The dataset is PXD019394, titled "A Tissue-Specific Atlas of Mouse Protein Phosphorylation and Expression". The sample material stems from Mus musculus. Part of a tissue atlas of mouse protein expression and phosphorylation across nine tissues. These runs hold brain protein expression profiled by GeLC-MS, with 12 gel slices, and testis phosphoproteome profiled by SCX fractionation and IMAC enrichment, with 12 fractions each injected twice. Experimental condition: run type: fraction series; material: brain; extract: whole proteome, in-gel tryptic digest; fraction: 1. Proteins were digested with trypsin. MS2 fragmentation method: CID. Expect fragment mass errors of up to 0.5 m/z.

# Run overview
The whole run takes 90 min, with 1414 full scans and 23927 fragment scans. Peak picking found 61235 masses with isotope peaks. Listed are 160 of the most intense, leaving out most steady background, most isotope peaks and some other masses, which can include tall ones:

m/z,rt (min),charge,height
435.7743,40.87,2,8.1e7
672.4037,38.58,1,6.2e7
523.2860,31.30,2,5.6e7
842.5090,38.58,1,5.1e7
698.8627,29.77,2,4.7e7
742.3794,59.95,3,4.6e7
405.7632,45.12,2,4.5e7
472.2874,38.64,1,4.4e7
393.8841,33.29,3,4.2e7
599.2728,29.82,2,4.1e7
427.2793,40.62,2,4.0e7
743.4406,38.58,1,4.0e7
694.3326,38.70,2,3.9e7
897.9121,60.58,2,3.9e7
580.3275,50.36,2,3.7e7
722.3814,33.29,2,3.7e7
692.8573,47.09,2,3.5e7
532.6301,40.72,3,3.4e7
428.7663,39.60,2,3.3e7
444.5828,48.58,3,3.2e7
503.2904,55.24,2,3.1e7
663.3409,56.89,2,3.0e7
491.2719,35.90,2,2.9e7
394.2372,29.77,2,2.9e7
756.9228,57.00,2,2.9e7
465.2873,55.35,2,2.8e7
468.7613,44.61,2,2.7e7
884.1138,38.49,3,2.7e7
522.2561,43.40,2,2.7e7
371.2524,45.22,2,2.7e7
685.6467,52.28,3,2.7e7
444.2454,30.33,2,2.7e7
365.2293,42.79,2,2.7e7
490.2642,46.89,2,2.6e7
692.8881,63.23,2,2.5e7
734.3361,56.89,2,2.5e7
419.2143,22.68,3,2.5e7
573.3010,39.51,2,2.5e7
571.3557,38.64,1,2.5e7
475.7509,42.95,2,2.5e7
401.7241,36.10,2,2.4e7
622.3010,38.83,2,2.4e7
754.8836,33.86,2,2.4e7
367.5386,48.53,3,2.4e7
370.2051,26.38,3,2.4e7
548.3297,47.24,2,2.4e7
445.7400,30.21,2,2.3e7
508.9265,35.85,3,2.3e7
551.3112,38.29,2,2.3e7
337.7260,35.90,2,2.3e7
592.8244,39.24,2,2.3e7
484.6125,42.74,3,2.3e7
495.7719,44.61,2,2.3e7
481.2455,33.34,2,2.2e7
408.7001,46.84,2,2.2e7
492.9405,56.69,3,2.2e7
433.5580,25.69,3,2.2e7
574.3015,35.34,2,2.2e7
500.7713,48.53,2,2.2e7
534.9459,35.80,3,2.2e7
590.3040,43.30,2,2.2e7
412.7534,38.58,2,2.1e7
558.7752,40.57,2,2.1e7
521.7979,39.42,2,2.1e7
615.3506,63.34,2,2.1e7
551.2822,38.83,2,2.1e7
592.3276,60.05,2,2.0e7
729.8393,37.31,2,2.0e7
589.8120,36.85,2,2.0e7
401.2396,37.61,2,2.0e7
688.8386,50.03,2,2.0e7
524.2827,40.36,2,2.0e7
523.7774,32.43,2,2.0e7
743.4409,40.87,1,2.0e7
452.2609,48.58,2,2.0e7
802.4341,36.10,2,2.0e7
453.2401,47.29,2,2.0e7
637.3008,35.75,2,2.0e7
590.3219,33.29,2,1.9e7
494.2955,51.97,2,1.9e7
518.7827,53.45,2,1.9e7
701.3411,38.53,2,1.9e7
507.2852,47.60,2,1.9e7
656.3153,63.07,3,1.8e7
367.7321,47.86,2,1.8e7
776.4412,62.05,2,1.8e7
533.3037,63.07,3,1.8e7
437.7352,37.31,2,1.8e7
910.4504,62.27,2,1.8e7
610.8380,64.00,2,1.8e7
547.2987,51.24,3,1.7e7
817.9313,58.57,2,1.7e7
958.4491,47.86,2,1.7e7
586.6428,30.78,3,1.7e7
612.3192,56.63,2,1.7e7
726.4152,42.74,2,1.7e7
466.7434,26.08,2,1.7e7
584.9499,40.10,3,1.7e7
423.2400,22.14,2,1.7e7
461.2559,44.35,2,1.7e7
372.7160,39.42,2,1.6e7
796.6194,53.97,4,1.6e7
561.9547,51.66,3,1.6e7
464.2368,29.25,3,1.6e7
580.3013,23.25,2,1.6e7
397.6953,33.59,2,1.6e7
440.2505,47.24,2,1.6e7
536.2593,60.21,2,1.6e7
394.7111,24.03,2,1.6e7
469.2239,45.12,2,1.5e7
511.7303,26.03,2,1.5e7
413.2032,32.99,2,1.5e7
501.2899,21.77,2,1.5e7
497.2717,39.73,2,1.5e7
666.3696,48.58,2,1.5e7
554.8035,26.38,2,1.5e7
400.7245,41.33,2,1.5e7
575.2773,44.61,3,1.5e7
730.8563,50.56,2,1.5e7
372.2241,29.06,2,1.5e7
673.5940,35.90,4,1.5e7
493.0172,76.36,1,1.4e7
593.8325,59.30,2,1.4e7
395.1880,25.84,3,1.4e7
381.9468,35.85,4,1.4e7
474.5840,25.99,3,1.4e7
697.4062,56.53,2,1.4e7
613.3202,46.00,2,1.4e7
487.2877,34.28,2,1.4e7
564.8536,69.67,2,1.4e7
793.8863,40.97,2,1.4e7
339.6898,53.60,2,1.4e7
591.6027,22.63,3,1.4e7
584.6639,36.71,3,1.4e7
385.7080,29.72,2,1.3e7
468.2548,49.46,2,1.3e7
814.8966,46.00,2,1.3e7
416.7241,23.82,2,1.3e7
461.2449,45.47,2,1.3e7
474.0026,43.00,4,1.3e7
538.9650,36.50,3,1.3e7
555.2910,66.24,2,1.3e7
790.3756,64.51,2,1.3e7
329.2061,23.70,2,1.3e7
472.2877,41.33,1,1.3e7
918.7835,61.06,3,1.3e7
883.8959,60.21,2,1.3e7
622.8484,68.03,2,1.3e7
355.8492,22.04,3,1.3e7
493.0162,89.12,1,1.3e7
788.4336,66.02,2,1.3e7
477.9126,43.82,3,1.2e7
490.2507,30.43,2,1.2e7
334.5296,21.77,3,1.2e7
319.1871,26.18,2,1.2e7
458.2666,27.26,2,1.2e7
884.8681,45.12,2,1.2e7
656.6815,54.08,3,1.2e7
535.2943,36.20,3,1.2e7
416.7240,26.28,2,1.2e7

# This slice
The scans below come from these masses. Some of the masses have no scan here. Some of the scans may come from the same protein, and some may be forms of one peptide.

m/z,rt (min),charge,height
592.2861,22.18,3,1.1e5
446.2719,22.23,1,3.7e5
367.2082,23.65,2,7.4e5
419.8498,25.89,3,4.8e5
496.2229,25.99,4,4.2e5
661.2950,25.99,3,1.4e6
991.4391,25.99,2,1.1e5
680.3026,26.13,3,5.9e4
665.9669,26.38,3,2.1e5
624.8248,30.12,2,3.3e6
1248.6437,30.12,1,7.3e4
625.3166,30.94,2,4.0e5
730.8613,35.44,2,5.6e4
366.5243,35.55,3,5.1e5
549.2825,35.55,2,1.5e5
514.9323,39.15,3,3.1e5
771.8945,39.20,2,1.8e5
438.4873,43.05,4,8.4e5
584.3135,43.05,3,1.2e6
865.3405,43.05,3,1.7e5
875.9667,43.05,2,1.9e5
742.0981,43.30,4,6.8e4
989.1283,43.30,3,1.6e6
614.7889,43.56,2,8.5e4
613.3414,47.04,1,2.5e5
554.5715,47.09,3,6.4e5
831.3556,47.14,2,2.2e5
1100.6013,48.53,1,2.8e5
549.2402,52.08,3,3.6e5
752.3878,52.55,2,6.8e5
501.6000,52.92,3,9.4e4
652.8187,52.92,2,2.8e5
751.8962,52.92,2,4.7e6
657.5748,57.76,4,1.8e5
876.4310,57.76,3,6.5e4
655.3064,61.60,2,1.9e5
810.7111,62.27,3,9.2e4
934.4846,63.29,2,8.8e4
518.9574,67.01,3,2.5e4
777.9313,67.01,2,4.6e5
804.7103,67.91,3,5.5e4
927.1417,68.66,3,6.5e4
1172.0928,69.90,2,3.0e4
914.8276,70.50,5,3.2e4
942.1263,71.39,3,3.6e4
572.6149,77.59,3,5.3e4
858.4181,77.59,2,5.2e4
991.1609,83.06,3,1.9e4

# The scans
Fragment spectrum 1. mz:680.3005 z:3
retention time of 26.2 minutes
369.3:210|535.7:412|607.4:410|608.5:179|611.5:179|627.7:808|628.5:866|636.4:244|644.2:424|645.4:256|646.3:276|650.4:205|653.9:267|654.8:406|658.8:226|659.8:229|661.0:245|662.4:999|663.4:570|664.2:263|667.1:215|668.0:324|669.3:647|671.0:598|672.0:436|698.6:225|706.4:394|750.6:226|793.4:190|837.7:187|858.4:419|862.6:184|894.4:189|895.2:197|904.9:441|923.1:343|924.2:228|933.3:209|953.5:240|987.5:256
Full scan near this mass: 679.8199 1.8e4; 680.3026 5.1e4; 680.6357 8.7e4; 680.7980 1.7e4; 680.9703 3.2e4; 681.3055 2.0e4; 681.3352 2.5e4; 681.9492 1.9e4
Annotation: 369.3 is y3+ | 611.5 is y5+ | 698.6 is y6+ | 858.4 is y7+ | 987.5 is y8+ | 837.7 is y14++ | 894.4 is y15++ | 923.1 is y16++ | 607.4 is b5+ | 706.4 is b6+ | 793.4 is b7+ | 953.5 is b8+ | 933.3 is b16++ | 608.5 is b5+ isotope
Putative peptide: H[Carbamidomethyl]GNIQVSC[Carbamidomethyl]VEC[Carbamidomethyl]SNQHGR [45%] / [Carbamidomethyl]-HGNIQVSC[Carbamidomethyl]VEC[Carbamidomethyl]SNQHGR [40%]
From: DmX-like protein 2 (Dmxl2, Q8BPN8)

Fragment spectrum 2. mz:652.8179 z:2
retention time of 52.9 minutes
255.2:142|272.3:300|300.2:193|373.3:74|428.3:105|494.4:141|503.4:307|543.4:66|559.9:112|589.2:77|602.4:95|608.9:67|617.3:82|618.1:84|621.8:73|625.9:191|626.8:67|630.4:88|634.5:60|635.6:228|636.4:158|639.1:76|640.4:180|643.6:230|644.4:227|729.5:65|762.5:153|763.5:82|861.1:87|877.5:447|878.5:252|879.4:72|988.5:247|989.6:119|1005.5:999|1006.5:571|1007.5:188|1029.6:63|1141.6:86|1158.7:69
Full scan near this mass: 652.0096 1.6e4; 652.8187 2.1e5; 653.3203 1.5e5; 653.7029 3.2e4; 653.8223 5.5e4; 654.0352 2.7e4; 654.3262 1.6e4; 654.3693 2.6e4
Annotation: 373.3 is y3+ | 602.4 is y5+ | 762.5 is y6+ | 877.5 is y7+ | 1005.5 is y8+ | 503.4 is y8++ | 559.9 is y9++ | 300.2 is b2+ | 428.3 is b3+ | 543.4 is b4+ | 1158.7 is b9+ | 988.5 is y8-NH3+ | 494.4 is y8-H2O++ | 1141.6 is b9-NH3+ | 272.3 is a2+ | 763.5 is y6+ isotope | 878.5 is y7+ isotope | 989.6 is y8-NH3+ isotope | 1006.5 is y8+ isotope
Putative peptide: WIQDC[Carbamidomethyl]NDLLK [99%]
From: Nesprin-1 (Syne1, Q6ZWR6)

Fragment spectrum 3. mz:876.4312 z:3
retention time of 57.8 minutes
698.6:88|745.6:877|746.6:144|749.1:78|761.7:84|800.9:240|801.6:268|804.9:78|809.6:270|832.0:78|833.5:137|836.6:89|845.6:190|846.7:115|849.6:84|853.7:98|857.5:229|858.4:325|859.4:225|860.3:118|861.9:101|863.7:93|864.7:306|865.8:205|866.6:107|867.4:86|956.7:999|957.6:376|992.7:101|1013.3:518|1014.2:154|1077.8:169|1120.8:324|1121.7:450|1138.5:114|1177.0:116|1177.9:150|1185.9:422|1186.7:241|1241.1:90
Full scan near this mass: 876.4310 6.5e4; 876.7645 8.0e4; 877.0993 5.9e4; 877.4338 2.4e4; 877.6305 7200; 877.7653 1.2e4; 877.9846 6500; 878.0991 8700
Annotation: 801.6 is y7+ | 1120.8 is y9+ | 1177.9 is y10+ | 745.6 is y13++ | 809.6 is y14++ | 956.7 is y16++ | 1013.3 is y17++ | 1077.8 is y18++ | 1185.9 is y20++ | 863.7 is b7+ | 698.6 is b6-H2O+ | 845.6 is b7-H2O+ | 992.7 is b8-H2O+ | 1177.0 is b20++ or y20-H2O++ | 846.7 is b7-H2O+ isotope
Putative peptide: EKESEIFFQPSQGYRPPPFSEK [99%]
From: DmX-like protein 2 (Dmxl2, Q8BPN8)

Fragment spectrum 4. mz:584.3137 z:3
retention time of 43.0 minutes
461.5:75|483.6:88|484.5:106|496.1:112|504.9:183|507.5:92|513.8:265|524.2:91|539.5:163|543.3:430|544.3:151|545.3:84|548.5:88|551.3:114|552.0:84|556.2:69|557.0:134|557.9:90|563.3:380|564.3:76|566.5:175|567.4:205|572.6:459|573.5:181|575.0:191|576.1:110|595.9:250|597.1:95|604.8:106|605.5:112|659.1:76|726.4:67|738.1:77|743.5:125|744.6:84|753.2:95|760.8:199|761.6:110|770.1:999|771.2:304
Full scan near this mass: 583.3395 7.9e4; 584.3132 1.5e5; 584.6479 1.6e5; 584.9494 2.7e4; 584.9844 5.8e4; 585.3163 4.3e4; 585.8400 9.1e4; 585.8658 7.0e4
Annotation: 543.3 is y5+ | 743.5 is y7+ | 484.5 is y9++ | 770.1 is y14++ | 524.2 is b5+ | 461.5 is b8++ | 504.9 is b9++ | 548.5 is b10++ | 604.8 is b11++ | 544.3 is y5+ isotope
Putative peptide: VLSSHLM[Oxidation]HSSLPGLTR [99%]
From: DmX-like protein 2 (Dmxl2, Q8BPN8)

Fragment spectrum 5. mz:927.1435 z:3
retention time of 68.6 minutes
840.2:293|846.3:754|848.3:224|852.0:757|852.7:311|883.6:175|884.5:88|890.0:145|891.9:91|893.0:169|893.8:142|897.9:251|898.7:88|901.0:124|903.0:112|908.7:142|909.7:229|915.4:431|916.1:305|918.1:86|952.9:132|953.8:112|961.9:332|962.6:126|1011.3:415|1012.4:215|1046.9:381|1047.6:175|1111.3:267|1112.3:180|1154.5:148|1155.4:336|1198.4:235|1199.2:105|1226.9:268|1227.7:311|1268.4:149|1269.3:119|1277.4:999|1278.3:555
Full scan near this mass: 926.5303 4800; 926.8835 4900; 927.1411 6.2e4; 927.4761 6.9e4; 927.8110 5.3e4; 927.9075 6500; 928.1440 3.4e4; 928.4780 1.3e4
Annotation: 848.3 is y14++ | 897.9 is y15++ | 961.9 is y16++ | 1011.3 is y17++ | 1046.9 is y18++ | 1111.3 is y19++ | 1154.5 is y20++ | 1198.4 is y21++ | 1226.9 is y22++ | 1277.4 is y23++ | 852.0 is y23+++ | 891.9 is b17++
Putative peptide: LLTGSSEAVQVQVDNLQNLHDELEK [90%]
From: Nesprin-1 (Syne1, Q6ZWR6)

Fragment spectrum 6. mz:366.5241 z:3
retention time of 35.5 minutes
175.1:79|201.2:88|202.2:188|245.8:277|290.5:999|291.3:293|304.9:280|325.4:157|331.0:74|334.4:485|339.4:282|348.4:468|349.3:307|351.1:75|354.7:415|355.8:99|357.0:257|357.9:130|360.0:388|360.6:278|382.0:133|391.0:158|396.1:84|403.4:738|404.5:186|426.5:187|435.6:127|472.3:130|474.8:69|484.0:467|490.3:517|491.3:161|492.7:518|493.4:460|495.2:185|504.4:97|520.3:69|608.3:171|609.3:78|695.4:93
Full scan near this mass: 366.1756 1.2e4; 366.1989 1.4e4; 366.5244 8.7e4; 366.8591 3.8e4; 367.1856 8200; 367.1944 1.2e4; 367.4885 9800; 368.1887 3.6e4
Annotation: 175.1 is y1+ | 403.4 is y3+ | 202.2 is y3++ | 490.3 is y4+ | 245.8 is y4++ | 435.6 is y7++ | 492.7 is y8++ | 495.2 is b4+ | 608.3 is b5+ | 304.9 is b5++ | 695.4 is b6+ | 348.4 is b6++ | 339.4 is b6-H2O++ | 201.2 is a2+ | 360.6 is precursor-H2O+++ | 404.5 is y3+ isotope | 491.3 is y4+ isotope | 609.3 is b5+ isotope
Putative peptide: LDHELSLDR [99%]
From: DmX-like protein 2 (Dmxl2, Q8BPN8)

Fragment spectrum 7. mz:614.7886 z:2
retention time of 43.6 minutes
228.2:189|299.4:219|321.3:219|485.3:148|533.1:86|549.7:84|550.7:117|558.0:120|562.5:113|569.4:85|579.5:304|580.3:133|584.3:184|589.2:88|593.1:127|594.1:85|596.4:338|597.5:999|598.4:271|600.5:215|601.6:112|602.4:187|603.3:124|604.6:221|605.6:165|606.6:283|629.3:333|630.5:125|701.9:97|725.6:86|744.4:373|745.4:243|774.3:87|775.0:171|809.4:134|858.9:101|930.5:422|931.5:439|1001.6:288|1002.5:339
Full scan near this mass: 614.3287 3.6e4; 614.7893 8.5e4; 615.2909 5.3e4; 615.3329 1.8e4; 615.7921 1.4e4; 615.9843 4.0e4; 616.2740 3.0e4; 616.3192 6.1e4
Annotation: 629.3 is y5+ | 744.4 is y6+ | 930.5 is y7+ | 1001.6 is y8+ | 558.0 is y9++ | 228.2 is b2+ | 299.4 is b3+ | 485.3 is b4+ | 630.5 is y5+ isotope
Putative peptide: NLAWDPQDNR [99%]
From: DmX-like protein 2 (Dmxl2, Q8BPN8)

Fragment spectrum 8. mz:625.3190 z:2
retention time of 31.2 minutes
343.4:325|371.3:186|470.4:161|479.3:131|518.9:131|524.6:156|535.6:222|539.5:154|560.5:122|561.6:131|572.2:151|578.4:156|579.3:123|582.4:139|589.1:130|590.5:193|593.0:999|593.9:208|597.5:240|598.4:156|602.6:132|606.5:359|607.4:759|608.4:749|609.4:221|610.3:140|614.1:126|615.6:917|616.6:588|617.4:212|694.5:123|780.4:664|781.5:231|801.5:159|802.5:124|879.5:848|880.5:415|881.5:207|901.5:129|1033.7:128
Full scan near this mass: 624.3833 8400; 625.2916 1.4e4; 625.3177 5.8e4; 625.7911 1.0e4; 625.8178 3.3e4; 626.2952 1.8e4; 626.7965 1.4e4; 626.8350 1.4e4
Annotation: 578.4 is y5+ | 780.4 is y7+ | 879.5 is y8+ | 371.3 is b4+ | 470.4 is b5+ | 901.5 is b9+ | 539.5 is b6-H2O+ | 343.4 is a4+ | 781.5 is y7+ isotope | 880.5 is y8+ isotope
Putative peptide: LSGIVSDQTN[Deamidated]SK [30%] / LSGIVSDQ[Deamidated]TNSK [20%]
From: DmX-like protein 2 (Dmxl2, Q8BPN8), if the peptide is right

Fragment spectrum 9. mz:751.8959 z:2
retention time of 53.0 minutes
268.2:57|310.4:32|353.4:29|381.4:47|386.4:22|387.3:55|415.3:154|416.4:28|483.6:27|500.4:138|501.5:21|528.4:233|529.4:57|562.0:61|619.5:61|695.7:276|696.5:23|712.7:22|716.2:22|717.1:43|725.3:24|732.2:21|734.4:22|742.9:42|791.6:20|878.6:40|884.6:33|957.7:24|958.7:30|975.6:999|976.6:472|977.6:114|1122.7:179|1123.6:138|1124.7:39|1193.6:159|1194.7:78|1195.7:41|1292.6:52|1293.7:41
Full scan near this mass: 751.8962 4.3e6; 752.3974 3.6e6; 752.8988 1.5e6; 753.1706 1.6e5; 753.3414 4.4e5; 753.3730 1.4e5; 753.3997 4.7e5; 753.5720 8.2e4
Annotation: 619.5 is y6+ | 734.4 is y7+ | 791.6 is y8+ | 878.6 is y9+ | 975.6 is y10+ | 1122.7 is y11+ | 562.0 is y11++ | 1193.6 is y12+ | 1292.6 is y13+ | 695.7 is y14++ | 310.4 is b3+ | 381.4 is b4+ | 528.4 is b5+ | 712.7 is b7+ | 884.6 is b9+ | 387.3 is y8-H2O++ | 957.7 is y10-H2O+ | 353.4 is a4+ | 500.4 is a5+ | 742.9 is precursor-H2O++ | 529.4 is b5+ isotope | 976.6 is y10+ isotope | 1123.6 is y11+ isotope | 1194.7 is y12+ isotope | 1293.7 is y13+ isotope
Putative peptide: IPVAFPSGDANSLSK [99%]
From: DmX-like protein 2 (Dmxl2, Q8BPN8)

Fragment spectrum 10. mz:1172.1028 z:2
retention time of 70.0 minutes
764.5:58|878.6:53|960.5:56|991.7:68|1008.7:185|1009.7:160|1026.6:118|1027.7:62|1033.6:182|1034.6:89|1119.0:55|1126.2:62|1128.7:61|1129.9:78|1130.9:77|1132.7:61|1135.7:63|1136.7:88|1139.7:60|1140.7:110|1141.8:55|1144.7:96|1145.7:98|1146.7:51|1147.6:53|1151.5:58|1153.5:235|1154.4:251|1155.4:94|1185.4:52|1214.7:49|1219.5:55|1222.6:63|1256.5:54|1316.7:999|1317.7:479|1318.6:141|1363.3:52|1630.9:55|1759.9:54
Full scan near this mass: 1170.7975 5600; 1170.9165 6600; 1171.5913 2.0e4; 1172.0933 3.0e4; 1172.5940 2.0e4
Annotation: 764.5 is y6+ | 1033.6 is y9+ | 1132.7 is y10+ | 1219.5 is y11+ | 1316.7 is y12+ | 1630.9 is y15+ | 1759.9 is y16+ | 1026.6 is b9+ | 1008.7 is b9-H2O+ | 1027.7 is b9+ isotope | 1034.6 is y9+ isotope | 1317.7 is y12+ isotope
Putative peptide: QLEVIENSIPSVGLVEESEDR at M+1 [90%]
From: Nesprin-1 (Syne1, Q6ZWR6)

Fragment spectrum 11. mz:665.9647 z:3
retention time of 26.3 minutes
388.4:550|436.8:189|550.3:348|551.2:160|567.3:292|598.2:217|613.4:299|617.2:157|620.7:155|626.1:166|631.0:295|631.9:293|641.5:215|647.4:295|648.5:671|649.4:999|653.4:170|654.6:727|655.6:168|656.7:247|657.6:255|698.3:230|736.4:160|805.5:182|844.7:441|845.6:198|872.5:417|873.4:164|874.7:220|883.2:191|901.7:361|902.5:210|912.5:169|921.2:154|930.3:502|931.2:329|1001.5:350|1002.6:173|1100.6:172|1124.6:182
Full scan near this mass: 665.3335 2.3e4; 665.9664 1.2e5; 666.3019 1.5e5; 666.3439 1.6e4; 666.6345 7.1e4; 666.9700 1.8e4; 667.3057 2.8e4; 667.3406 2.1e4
Annotation: 698.3 is y6+ | 872.5 is y7+ | 436.8 is y7++ | 1001.5 is y8+ | 1100.6 is y9+ | 631.0 is y10++ | 844.7 is y14++ | 901.7 is y15++ | 930.3 is y16++ | 620.7 is y16+++ | 550.3 is b5+ | 649.4 is b6+ | 736.4 is b7+ | 1124.6 is b10+ | 883.2 is b15++ | 805.5 is b14-H2O++ | 551.2 is b5+ isotope | 873.4 is y7+ isotope | 1002.6 is y8+ isotope
Putative peptide: HGNIQVSC[Carbamidomethyl]VEC[Propionamide]SNQHGR [75%]
From: DmX-like protein 2 (Dmxl2, Q8BPN8), if the peptide is right

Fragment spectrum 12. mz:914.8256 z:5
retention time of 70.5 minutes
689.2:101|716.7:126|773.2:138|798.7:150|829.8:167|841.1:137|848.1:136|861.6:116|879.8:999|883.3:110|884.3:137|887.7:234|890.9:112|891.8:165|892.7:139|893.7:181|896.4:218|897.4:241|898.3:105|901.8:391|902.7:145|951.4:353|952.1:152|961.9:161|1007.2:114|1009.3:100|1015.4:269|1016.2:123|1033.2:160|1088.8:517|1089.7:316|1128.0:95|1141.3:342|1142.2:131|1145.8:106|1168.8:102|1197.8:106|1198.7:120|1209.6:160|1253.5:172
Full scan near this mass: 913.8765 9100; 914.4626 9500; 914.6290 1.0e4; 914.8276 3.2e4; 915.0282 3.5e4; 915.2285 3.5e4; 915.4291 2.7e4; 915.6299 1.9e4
Annotation: 901.8 is y15++ | 1088.8 is y18++ | 1253.5 is y21++ | 887.7 is b15++ | 1033.2 is b17++ | 1141.3 is b19++ | 1197.8 is b20++ | 951.4 is b16++ or y16++ | 1209.6 is y20++ or b10-H2O+
Putative peptide: KPQSYEDHIESQSEDQYSELFQVQEITTDDIDLEPEKR at M+1 [30%] / KPQSYEDHIESQSEDQYSELFQVQ[Deamidated]EITTDDIDLEPEKR [20%] / KPQSYEDHIESQSEDQ[Deamidated]YSELFQVQEITTDDIDLEPEKR [10%] / KPQSYEDHIESQ[Deamidated]SEDQYSELFQVQEITTDDIDLEPEKR [5%]
From: DmX-like protein 2 (Dmxl2, Q8BPN8), if the peptide is right

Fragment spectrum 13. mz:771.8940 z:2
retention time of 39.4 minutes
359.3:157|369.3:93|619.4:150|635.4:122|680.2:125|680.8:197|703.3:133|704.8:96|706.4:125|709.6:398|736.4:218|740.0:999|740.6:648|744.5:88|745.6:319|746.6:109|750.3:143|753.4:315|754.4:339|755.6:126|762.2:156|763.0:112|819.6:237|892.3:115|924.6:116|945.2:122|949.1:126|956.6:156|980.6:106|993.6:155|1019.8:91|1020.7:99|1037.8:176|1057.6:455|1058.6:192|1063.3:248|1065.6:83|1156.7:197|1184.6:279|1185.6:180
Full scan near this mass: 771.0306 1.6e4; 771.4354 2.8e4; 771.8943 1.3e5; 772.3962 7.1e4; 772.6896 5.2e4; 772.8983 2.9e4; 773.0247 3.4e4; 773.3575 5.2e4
Annotation: 359.3 is y3+ | 619.4 is y5+ | 819.6 is y7+ | 956.6 is y8+ | 1057.6 is y9+ | 1156.7 is y10+ | 635.4 is y11++ | 924.6 is b9+ | 1037.8 is b10+ | 369.3 is b4-H2O+ | 1058.6 is y9+ isotope
Putative peptide: SSVLVTHAELM[Oxidation]PDK [99%]
From: DmX-like protein 2 (Dmxl2, Q8BPN8)

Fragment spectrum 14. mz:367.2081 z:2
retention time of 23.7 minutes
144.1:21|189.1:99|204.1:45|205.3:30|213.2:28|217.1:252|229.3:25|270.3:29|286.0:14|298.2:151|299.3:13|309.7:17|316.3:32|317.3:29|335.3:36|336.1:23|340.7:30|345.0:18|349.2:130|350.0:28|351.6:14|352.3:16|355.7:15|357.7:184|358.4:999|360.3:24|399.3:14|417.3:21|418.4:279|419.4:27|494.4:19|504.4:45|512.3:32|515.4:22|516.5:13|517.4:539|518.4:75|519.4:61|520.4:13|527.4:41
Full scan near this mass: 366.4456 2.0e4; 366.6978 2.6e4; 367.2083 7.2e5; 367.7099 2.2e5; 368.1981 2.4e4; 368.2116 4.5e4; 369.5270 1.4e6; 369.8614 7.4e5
Annotation: 204.1 is y2+ | 317.3 is y3+ | 418.4 is y4+ | 517.4 is y5+ | 217.1 is b2+ | 316.3 is b3+ | 417.3 is b4+ | 298.2 is b3-H2O+ | 512.3 is b5-H2O+ | 189.1 is a2+ | 358.4 is precursor-H2O++ | 419.4 is y4+ isotope | 518.4 is y5+ isotope
Putative peptide: DTVTIGK [98%]
From: DmX-like protein 2 (Dmxl2, Q8BPN8)

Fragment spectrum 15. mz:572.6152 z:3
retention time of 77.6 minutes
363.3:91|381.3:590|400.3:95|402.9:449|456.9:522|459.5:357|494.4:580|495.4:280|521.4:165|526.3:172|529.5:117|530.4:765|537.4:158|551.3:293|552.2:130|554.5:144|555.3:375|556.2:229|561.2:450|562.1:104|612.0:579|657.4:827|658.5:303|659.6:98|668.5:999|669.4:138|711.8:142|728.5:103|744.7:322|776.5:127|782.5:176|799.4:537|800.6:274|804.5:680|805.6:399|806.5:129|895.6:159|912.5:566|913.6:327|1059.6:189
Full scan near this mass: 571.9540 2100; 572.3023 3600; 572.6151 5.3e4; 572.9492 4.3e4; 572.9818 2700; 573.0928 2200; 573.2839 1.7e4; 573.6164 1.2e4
Annotation: 381.3 is y3+ | 494.4 is y4+ | 657.4 is y5+ | 804.5 is y6+ | 402.9 is y6++ | 459.5 is y7++ | 744.7 is y13++ | 728.5 is b7+ | 799.4 is b8+ | 400.3 is b8++ | 912.5 is b9+ | 456.9 is b9++ | 612.0 is b11++ | 668.5 is b12++ | 711.8 is b13++ | 363.3 is y3-H2O+ | 776.5 is b14-H2O++ | 521.4 is b10-H2O++ or y9-H2O++ | 530.4 is y9++ or b10++ | 1059.6 is y9+ or b10+ | 658.5 is y5+ isotope | 800.6 is b8+ isotope | 805.6 is y6+ isotope | 913.6 is b9+ isotope
Putative peptide: NNEALDAALFYLSM[Oxidation]K [99%]
From: DmX-like protein 2 (Dmxl2, Q8BPN8)

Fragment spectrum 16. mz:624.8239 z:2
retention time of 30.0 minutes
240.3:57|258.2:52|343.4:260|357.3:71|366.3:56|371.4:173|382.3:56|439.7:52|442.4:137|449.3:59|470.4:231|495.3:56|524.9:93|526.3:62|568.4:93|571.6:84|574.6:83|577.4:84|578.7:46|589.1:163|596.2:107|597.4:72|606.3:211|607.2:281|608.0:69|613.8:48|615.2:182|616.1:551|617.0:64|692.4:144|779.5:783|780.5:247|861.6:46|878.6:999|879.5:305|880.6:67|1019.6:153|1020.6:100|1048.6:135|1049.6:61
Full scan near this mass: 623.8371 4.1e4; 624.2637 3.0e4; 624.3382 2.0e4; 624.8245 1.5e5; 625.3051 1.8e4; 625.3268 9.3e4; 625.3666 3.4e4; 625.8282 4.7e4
Annotation: 449.3 is y4+ | 577.4 is y5+ | 692.4 is y6+ | 779.5 is y7+ | 878.6 is y8+ | 439.7 is y8++ | 1048.6 is y10+ | 524.9 is y10++ | 568.4 is y11++ | 258.2 is b3+ | 371.4 is b4+ | 470.4 is b5+ | 861.6 is y8-NH3+ | 240.3 is b3-H2O+ | 343.4 is a4+ | 442.4 is a5+ | 616.1 is precursor-H2O++ | 780.5 is y7+ isotope | 879.5 is y8+ isotope | 1049.6 is y10+ isotope
Putative peptide: LSGIVSDQTNSK [99%]
From: DmX-like protein 2 (Dmxl2, Q8BPN8)

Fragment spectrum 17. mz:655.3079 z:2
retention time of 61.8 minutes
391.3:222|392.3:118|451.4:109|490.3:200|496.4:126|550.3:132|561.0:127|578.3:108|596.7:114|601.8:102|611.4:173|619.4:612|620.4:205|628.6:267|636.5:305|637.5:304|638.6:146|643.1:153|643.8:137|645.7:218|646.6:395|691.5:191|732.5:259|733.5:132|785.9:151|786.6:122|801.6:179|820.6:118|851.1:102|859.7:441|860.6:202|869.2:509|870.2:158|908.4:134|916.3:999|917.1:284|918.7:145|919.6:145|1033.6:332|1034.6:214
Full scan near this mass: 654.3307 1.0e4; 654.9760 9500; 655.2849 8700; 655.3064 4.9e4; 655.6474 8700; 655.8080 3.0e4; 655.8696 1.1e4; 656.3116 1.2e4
Annotation: 391.3 is y3+ | 490.3 is y4+ | 619.4 is y5+ | 732.5 is y6+ | 918.7 is y7+ | 1033.6 is y8+ | 392.3 is b3+ | 578.3 is b4+ | 691.5 is b5+ | 820.6 is b6+ | 919.6 is b7+ | 550.3 is a4+ | 646.6 is precursor-H2O++ | 620.4 is y5+ isotope | 733.5 is y6+ isotope | 1034.6 is y8+ isotope
Putative peptide: FEDWLEVSER [99%]
From: Nesprin-1 (Syne1, Q6ZWR6)

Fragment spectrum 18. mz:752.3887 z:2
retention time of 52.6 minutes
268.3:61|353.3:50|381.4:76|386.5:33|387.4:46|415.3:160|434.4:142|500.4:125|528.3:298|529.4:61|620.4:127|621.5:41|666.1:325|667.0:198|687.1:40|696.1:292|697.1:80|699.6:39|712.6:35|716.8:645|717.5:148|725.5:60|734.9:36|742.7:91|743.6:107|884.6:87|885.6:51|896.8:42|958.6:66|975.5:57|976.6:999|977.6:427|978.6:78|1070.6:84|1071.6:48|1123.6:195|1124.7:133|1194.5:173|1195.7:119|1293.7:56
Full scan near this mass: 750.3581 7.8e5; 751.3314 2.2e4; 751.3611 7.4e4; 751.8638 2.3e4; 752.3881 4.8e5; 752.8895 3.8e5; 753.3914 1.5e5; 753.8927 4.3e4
Compared with scan 9, this peptide measures about 0.99 Da heavier. The peaks in common include that scan's b4+, b5+, b7+, b9+ and y14++.
Annotation: 434.4 is y4+ | 620.4 is y6+ | 976.6 is y10+ | 1123.6 is y11+ | 1194.5 is y12+ | 1293.7 is y13+ | 696.1 is y14++ | 381.4 is b4+ | 528.3 is b5+ | 712.6 is b7+ | 884.6 is b9+ | 1070.6 is b11+ | 717.5 is y7-H2O+ | 958.6 is y10-H2O+ | 353.3 is a4+ | 500.4 is a5+ | 743.6 is precursor-H2O++ | 529.4 is b5+ isotope | 621.5 is y6+ isotope | 885.6 is b9+ isotope | 977.6 is y10+ isotope | 1071.6 is b11+ isotope | 1124.7 is y11+ isotope | 1195.7 is y12+ isotope
Putative peptide: IPVAFPSGDAN[Deamidated]SLSK [98%]
From: DmX-like protein 2 (Dmxl2, Q8BPN8)

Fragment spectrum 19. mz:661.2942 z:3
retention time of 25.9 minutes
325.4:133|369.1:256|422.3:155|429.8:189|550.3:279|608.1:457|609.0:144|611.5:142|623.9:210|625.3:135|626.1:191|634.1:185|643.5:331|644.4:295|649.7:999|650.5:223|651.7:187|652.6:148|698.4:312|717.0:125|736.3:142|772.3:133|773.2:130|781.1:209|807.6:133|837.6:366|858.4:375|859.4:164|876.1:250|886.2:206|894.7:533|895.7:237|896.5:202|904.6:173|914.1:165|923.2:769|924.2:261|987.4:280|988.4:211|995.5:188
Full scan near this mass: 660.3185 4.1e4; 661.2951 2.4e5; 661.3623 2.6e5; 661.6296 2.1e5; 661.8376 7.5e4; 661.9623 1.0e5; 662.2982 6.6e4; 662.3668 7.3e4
Annotation: 611.5 is y5+ | 698.4 is y6+ | 858.4 is y7+ | 429.8 is y7++ | 987.4 is y8+ | 623.9 is y10++ | 717.0 is y12++ | 781.1 is y13++ | 837.6 is y14++ | 894.7 is y15++ | 923.2 is y16++ | 422.3 is b4+ | 550.3 is b5+ | 325.4 is b6++ | 736.3 is b7+ | 995.5 is b9+ | 807.6 is b14++ | 876.1 is b15++ | 904.6 is b16++ | 914.1 is y16-H2O++ | 634.1 is b11-H2O++ | 369.1 is y3+ or b7++ | 859.4 is y7+ isotope | 988.4 is y8+ isotope
Putative peptide: HGNIQVSC[Carbamidomethyl]VEC[Carbamidomethyl]SNQHGR [99%]
From: DmX-like protein 2 (Dmxl2, Q8BPN8)

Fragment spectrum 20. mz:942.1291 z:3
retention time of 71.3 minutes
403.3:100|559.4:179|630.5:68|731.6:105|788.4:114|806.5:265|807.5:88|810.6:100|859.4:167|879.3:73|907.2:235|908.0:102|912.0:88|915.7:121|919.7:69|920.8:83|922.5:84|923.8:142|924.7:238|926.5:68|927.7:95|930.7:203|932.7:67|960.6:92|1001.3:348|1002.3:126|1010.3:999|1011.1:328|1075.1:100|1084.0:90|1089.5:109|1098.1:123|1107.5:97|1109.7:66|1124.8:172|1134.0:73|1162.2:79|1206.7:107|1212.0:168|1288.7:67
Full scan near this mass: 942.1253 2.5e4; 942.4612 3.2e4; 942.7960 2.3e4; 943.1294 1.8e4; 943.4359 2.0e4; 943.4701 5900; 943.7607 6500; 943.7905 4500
Annotation: 403.3 is y3+ | 559.4 is y5+ | 630.5 is y6+ | 731.6 is y7+ | 960.6 is y9+ | 1010.3 is y19++ | 1084.0 is y20++ | 806.5 is b7+ | 1107.5 is b10+ | 1206.7 is b11+ | 1098.1 is b20++ | 1134.0 is b21++ | 1162.2 is b22++ | 1212.0 is b23++ | 1001.3 is y19-H2O++ | 788.4 is b7-H2O+ | 1124.8 is b21-H2O++ | 859.4 is y8+ or y16++ | 807.5 is b7+ isotope
Putative peptide: LAEEESFPGFVNLNSTETQTAGVIDR [90%]
From: Nesprin-1 (Syne1, Q6ZWR6)

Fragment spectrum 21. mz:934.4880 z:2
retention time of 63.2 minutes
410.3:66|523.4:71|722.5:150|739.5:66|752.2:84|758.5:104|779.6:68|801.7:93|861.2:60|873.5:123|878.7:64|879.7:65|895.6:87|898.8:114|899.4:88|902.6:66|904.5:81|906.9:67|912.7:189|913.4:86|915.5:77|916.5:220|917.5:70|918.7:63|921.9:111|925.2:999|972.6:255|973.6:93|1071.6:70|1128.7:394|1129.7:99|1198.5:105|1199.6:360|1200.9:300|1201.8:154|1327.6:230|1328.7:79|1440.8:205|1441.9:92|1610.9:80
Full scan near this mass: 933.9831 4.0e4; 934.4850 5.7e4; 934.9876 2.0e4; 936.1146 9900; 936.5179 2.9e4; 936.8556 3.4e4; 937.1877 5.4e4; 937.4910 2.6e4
Annotation: 758.5 is y6+ | 873.5 is y7+ | 972.6 is y8+ | 1071.6 is y9+ | 1128.7 is y10+ | 1199.6 is y11+ | 1327.6 is y12+ | 1440.8 is y13+ | 1610.9 is y15+ | 739.5 is b7+ | 895.6 is b9+ | 410.3 is b4-NH3+ | 523.4 is b5-NH3+ | 722.5 is b7-NH3+ | 779.6 is b8-NH3+ | 878.7 is b9-NH3+ | 925.2 is precursor-H2O++ | 973.6 is y8+ isotope | 1129.7 is y10+ isotope | 1328.7 is y12+ isotope | 1441.9 is y13+ isotope
Putative peptide: QQAVLQAGVVDYETFAK at M+1 [99%]
From: Nesprin-1 (Syne1, Q6ZWR6)

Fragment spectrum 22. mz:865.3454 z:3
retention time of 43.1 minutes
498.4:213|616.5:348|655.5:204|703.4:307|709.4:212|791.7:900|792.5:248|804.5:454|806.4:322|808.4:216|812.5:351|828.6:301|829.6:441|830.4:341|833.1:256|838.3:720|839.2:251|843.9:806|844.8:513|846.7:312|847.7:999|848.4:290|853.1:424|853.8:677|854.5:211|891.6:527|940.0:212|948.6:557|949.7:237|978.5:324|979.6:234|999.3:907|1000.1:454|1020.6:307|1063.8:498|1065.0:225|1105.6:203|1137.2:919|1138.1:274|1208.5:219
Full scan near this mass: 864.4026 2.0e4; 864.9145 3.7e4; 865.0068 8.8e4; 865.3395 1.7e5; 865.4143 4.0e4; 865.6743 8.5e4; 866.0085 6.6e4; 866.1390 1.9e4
Annotation: 498.4 is y3+ | 891.6 is y6+ | 978.5 is y7+ | 655.5 is y10++ | 791.7 is y13++ | 948.6 is y16++ | 999.3 is y17++ | 1063.8 is y18++ | 1137.2 is y19++ | 812.5 is b6+ | 808.4 is b14++ | 979.6 is y7+ isotope
Putative peptide: C[Carbamidomethyl]C[Carbamidomethyl]M[Oxidation]ETNSLGNTSDESETYHWR at M+1 [85%] / C[Carbamidomethyl]C[Carbamidomethyl]M[Oxidation]ETNSLGN[Deamidated]TSDESETYHWR [10%]
From: DmX-like protein 2 (Dmxl2, Q8BPN8)

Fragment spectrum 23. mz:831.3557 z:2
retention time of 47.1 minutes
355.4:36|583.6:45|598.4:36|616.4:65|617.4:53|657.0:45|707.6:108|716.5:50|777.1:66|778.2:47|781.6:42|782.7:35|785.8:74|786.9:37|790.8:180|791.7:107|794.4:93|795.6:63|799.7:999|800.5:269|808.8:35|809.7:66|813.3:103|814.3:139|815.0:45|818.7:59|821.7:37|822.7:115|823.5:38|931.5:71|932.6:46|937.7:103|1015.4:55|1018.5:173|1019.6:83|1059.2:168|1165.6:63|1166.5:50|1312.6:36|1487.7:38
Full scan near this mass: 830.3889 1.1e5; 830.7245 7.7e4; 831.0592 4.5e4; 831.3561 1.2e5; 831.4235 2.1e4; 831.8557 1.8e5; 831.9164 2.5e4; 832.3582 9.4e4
Annotation: 794.4 is y6+ | 931.5 is y7+ | 1018.5 is y8+ | 1165.6 is y9+ | 583.6 is y9++ | 1312.6 is y10+ | 657.0 is y10++ | 707.6 is y11++ | 1487.7 is b12+ | 616.4 is a5+ | 822.7 is precursor-H2O++ | 932.6 is y7+ isotope | 1019.6 is y8+ isotope | 1166.5 is y9+ isotope
Putative peptide: M[Oxidation]TTFFSHNFNEDR [99%]
From: DmX-like protein 2 (Dmxl2, Q8BPN8)

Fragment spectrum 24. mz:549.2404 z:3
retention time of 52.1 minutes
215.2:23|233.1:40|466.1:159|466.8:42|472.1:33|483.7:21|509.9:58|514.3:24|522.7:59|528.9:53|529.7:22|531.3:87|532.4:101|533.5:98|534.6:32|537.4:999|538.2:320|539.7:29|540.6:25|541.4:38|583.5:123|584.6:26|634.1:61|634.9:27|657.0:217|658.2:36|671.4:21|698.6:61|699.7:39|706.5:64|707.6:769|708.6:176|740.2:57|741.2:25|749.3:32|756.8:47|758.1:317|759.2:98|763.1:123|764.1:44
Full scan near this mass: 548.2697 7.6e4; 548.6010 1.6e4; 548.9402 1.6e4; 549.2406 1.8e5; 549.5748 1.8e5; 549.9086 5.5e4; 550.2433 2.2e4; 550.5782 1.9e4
Relative to scan 23, the neutral mass is about 16.00 Da lighter. Shared peaks include scan 23's y9++, y10++ and y11++.
Annotation: 509.9 is y8++ | 583.5 is y9++ | 657.0 is y10++ | 707.6 is y11++ | 758.1 is y12++ | 233.1 is b2+ | 483.7 is b8++ | 466.1 is y7++ or y11-H2O+++
Putative peptide: MTTFFSHNFNEDR [99%]
From: DmX-like protein 2 (Dmxl2, Q8BPN8)

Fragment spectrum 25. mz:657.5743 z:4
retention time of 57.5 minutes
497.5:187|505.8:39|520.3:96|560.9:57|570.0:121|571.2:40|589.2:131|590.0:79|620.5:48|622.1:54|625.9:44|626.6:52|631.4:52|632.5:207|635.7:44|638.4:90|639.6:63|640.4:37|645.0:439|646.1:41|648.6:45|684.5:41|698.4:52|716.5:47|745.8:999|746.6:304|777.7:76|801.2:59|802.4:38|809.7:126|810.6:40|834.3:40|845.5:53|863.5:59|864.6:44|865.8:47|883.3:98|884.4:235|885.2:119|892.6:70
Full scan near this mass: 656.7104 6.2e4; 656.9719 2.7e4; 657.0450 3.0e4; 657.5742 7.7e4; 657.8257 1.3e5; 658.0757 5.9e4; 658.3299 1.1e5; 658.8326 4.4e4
Same neutral mass as scan 3, at another charge and at about the same time. Shared peaks include scan 3's b7+, y13++ and y14++.
Annotation: 745.8 is y13++ | 497.5 is y13+++ | 809.7 is y14++ | 883.3 is y15++ | 638.4 is y16+++ | 863.5 is b7+ | 570.0 is b9++
Putative peptide: EKESEIFFQPSQGYRPPPFSEK [90%]
From: DmX-like protein 2 (Dmxl2, Q8BPN8)

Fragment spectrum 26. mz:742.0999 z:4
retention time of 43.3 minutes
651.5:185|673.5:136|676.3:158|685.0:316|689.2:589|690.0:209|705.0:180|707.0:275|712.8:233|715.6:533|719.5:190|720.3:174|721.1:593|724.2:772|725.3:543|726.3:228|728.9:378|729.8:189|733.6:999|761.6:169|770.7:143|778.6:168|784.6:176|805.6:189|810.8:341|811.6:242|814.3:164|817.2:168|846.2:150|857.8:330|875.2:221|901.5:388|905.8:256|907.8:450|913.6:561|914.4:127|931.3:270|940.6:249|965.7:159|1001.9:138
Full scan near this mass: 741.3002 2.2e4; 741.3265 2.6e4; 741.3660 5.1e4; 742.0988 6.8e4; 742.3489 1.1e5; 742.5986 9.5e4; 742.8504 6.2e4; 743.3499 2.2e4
Annotation: 721.1 is y14++ | 770.7 is y15++ | 857.8 is y17++ | 913.6 is y27+++ | 931.3 is b9+ or y18++
Putative peptide: NLDSSPETSSSM[Oxidation]SSVPHSSSIANLQTASK [90%]
From: DmX-like protein 2 (Dmxl2, Q8BPN8)

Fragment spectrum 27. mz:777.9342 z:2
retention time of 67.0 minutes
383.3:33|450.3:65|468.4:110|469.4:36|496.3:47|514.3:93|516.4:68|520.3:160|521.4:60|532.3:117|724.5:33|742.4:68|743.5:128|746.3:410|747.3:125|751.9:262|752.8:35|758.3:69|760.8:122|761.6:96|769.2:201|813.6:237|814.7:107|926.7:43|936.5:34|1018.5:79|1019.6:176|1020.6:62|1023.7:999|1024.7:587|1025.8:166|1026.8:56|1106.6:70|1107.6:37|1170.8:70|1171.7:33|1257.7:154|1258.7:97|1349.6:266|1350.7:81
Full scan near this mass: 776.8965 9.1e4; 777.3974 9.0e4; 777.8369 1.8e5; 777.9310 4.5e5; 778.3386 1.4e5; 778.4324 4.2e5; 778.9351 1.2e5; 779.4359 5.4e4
Annotation: 516.4 is y4+ | 813.6 is y7+ | 926.7 is y8+ | 1023.7 is y9+ | 1170.8 is y10+ | 1257.7 is y11+ | 532.3 is b5+ | 742.4 is b7+ | 514.3 is b5-H2O+ | 724.5 is b7-H2O+ | 769.2 is precursor-H2O++ | 814.7 is y7+ isotope | 1024.7 is y9+ isotope | 1171.7 is y10+ isotope | 1258.7 is y11+ isotope
Putative peptide: PSISM[Oxidation]PLPTVLLDR [90%]
From: DmX-like protein 2 (Dmxl2, Q8BPN8)

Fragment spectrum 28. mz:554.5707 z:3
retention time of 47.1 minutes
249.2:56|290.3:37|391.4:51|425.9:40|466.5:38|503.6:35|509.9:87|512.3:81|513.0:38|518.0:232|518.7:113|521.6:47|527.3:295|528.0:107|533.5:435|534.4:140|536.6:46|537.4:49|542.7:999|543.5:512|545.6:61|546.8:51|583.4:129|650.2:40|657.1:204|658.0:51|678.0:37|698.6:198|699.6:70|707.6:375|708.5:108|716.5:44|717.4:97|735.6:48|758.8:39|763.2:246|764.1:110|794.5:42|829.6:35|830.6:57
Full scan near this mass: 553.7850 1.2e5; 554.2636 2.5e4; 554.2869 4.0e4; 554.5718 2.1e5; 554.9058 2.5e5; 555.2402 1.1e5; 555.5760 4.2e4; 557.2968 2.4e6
The same neutral mass as scan 23, in a different charge state and at about the same time. Recurring here: scan 23's y6+, y9++, y10++ and y11++.
Annotation: 290.3 is y2+ | 533.5 is y4+ | 794.5 is y6+ | 509.9 is y8++ | 583.4 is y9++ | 657.1 is y10++ | 707.6 is y11++ | 534.4 is y4+ isotope
Putative peptide: M[Oxidation]TTFFSHNFNEDR [99%]
From: DmX-like protein 2 (Dmxl2, Q8BPN8)

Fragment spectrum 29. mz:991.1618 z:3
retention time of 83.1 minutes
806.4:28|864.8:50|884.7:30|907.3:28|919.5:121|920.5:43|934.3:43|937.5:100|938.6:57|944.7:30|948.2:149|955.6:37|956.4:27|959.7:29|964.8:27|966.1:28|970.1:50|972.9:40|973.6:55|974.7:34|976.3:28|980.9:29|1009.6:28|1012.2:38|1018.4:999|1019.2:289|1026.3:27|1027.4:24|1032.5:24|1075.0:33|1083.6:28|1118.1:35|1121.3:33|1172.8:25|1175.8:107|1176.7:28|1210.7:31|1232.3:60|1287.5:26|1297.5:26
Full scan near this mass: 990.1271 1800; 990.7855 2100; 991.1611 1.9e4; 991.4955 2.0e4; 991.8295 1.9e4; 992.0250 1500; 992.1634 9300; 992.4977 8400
Annotation: 884.7 is y7+ | 955.6 is y8+ | 1018.4 is y18++ | 1175.8 is y21++ | 1232.3 is y22++ | 919.5 is b8-H2O+ | 937.5 is b8+ or y8-H2O+ | 920.5 is b8-H2O+ isotope | 956.4 is y8+ isotope
Putative peptide: DYTEIDSIPPLPLH[Carbamidomethyl]ALLAADQDTSYR [30%]
From: DmX-like protein 2 (Dmxl2, Q8BPN8), if the peptide is right

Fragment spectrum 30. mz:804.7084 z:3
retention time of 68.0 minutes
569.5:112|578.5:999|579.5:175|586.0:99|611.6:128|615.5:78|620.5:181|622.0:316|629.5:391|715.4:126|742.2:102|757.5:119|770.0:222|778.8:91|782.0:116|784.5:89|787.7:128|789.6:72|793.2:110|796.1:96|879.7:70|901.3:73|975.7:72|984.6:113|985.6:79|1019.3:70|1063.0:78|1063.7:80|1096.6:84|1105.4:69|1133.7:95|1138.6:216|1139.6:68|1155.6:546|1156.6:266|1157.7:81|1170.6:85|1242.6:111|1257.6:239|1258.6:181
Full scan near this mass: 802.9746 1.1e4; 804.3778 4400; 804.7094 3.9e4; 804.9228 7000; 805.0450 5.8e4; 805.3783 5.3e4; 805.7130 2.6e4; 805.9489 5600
Annotation: 757.5 is y7+ | 1155.6 is y11+ | 578.5 is y11++ | 1242.6 is y12+ | 622.0 is y12++ | 1063.0 is y19++ | 742.2 is y20+++ | 984.6 is b9+ | 1170.6 is b10+ | 586.0 is b10++ | 1257.6 is b11+ | 629.5 is b11++ | 1019.3 is b18++ | 1105.4 is b20++ | 1133.7 is b21++ | 569.5 is y11-H2O++ | 620.5 is b11-H2O++ | 985.6 is b9+ isotope | 1156.6 is y11+ isotope | 1258.6 is b11+ isotope
Putative peptide: TSVSVHLMEWSPDGEYFATAGK [90%]
From: DmX-like protein 2 (Dmxl2, Q8BPN8)

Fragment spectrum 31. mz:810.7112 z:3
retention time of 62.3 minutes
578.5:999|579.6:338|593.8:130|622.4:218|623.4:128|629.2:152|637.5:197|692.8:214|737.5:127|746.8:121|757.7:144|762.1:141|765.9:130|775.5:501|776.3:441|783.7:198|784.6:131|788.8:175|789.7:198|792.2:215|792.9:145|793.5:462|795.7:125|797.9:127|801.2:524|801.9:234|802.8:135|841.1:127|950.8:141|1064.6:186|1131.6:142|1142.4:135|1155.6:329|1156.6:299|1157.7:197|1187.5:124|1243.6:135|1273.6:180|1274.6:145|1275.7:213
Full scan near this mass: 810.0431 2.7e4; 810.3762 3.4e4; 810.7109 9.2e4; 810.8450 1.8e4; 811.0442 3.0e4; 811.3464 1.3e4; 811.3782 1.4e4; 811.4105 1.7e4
Annotation: no assignments
Putative peptide: unidentified

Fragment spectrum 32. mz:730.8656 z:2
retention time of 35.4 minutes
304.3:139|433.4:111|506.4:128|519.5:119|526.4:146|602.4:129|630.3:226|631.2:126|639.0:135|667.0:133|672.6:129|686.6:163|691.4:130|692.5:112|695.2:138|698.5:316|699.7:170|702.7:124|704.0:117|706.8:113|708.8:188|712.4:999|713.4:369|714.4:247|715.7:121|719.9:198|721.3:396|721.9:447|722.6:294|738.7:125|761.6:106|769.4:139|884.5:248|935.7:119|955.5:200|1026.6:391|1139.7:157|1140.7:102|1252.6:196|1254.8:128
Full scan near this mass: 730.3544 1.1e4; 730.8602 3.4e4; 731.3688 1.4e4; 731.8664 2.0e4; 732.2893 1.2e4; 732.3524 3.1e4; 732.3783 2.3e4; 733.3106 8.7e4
Annotation: 526.4 is y4+ | 769.4 is y6+ | 884.5 is y7+ | 955.5 is y8+ | 1026.6 is y9+ | 1139.7 is y10+ | 1252.6 is y11+ | 506.4 is b5+ | 935.7 is b9+ | 304.3 is b3-H2O+ | 721.9 is precursor-H2O++ | 1140.7 is y10+ isotope
Putative peptide: HALLAADQDTSYR [90%]
From: DmX-like protein 2 (Dmxl2, Q8BPN8)

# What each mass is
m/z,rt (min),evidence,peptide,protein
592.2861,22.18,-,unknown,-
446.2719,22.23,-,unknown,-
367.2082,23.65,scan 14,DTVTIGK,Dmxl2
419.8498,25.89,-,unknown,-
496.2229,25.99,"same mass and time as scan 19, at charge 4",HGNIQVSC[Carbamidomethyl]VEC[Carbamidomethyl]SNQHGR,Dmxl2
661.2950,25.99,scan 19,HGNIQVSC[Carbamidomethyl]VEC[Carbamidomethyl]SNQHGR,Dmxl2
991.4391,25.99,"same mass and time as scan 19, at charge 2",HGNIQVSC[Carbamidomethyl]VEC[Carbamidomethyl]SNQHGR,Dmxl2
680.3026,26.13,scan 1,H[Carbamidomethyl]GNIQVSC[Carbamidomethyl]VEC[Carbamidomethyl]SNQHGR (site uncertain),Dmxl2
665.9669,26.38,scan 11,HGNIQVSC[Carbamidomethyl]VEC[Propionamide]SNQHGR (uncertain),"Dmxl2, if the peptide is right"
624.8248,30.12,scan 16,LSGIVSDQTNSK,Dmxl2
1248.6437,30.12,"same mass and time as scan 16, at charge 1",LSGIVSDQTNSK,Dmxl2
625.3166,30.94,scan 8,LSGIVSDQTN[Deamidated]SK (only a guess),"Dmxl2, if the peptide is right"
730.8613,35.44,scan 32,HALLAADQDTSYR,Dmxl2
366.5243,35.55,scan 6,LDHELSLDR,Dmxl2
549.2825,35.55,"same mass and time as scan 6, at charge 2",LDHELSLDR,Dmxl2
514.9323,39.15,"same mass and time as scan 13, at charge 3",SSVLVTHAELM[Oxidation]PDK,Dmxl2
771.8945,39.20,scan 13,SSVLVTHAELM[Oxidation]PDK,Dmxl2
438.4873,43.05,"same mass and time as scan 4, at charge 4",VLSSHLM[Oxidation]HSSLPGLTR,Dmxl2
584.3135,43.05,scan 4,VLSSHLM[Oxidation]HSSLPGLTR,Dmxl2
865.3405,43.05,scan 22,C[Carbamidomethyl]C[Carbamidomethyl]M[Oxidation]ETNSLGNTSDESETYHWR at M+1,Dmxl2
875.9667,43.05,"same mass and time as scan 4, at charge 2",VLSSHLM[Oxidation]HSSLPGLTR,Dmxl2
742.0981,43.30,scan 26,NLDSSPETSSSM[Oxidation]SSVPHSSSIANLQTASK,Dmxl2
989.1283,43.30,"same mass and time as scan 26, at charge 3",NLDSSPETSSSM[Oxidation]SSVPHSSSIANLQTASK,Dmxl2
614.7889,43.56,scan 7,NLAWDPQDNR,Dmxl2
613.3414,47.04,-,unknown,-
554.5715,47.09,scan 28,M[Oxidation]TTFFSHNFNEDR,Dmxl2
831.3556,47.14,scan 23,M[Oxidation]TTFFSHNFNEDR,Dmxl2
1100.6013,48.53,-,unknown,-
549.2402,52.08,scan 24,MTTFFSHNFNEDR,Dmxl2
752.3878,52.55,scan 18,IPVAFPSGDAN[Deamidated]SLSK,Dmxl2
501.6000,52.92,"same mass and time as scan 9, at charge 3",IPVAFPSGDANSLSK,Dmxl2
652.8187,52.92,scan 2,WIQDC[Carbamidomethyl]NDLLK,Syne1
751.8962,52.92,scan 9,IPVAFPSGDANSLSK,Dmxl2
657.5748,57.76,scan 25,EKESEIFFQPSQGYRPPPFSEK,Dmxl2
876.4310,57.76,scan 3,EKESEIFFQPSQGYRPPPFSEK,Dmxl2
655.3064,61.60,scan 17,FEDWLEVSER,Syne1
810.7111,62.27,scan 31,unknown,-
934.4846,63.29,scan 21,QQAVLQAGVVDYETFAK at M+1,Syne1
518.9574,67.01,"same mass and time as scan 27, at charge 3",PSISM[Oxidation]PLPTVLLDR,Dmxl2
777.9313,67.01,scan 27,PSISM[Oxidation]PLPTVLLDR,Dmxl2
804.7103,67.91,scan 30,TSVSVHLMEWSPDGEYFATAGK,Dmxl2
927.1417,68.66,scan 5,LLTGSSEAVQVQVDNLQNLHDELEK,Syne1
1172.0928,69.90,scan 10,QLEVIENSIPSVGLVEESEDR at M+1,Syne1
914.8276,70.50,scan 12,KPQSYEDHIESQSEDQYSELFQVQEITTDDIDLEPEKR at M+1 (only a guess),"Dmxl2, if the peptide is right"
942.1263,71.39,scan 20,LAEEESFPGFVNLNSTETQTAGVIDR,Syne1
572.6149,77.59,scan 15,NNEALDAALFYLSM[Oxidation]K,Dmxl2
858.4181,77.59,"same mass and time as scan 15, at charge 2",NNEALDAALFYLSM[Oxidation]K,Dmxl2
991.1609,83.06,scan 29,DYTEIDSIPPLPLH[Carbamidomethyl]ALLAADQDTSYR (only a guess),"Dmxl2, if the peptide is right"

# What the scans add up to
- Scans 1, 3, 4, 6, 7, 9, 13, 14, 15, 16, 18, 19, 22, 23, 24, 25, 26, 27, 28, 30 and 32: 16 peptides of DmX-like protein 2 (Dmxl2, Q8BPN8). These scans cover residues 55-71, 115-124, 168-189, 325-338, 446-454, 480-493, 546-560, 871-892, 942-970, 1030-1050, 1198-1209, 1407-1413, 1431-1443, 1512-1527, 1659-1673 and 1690-1702 of its 3032 residues. Scans 8, 11, 12 and 29 may belong here too.
- Scans 2, 5, 10, 17, 20 and 21: 6 peptides of Nesprin-1 (Syne1, Q6ZWR6). These scans cover residues 6707-6727, 7161-7185, 7285-7294, 7346-7362, 8014-8023 and 8397-8422 of its 8799 residues.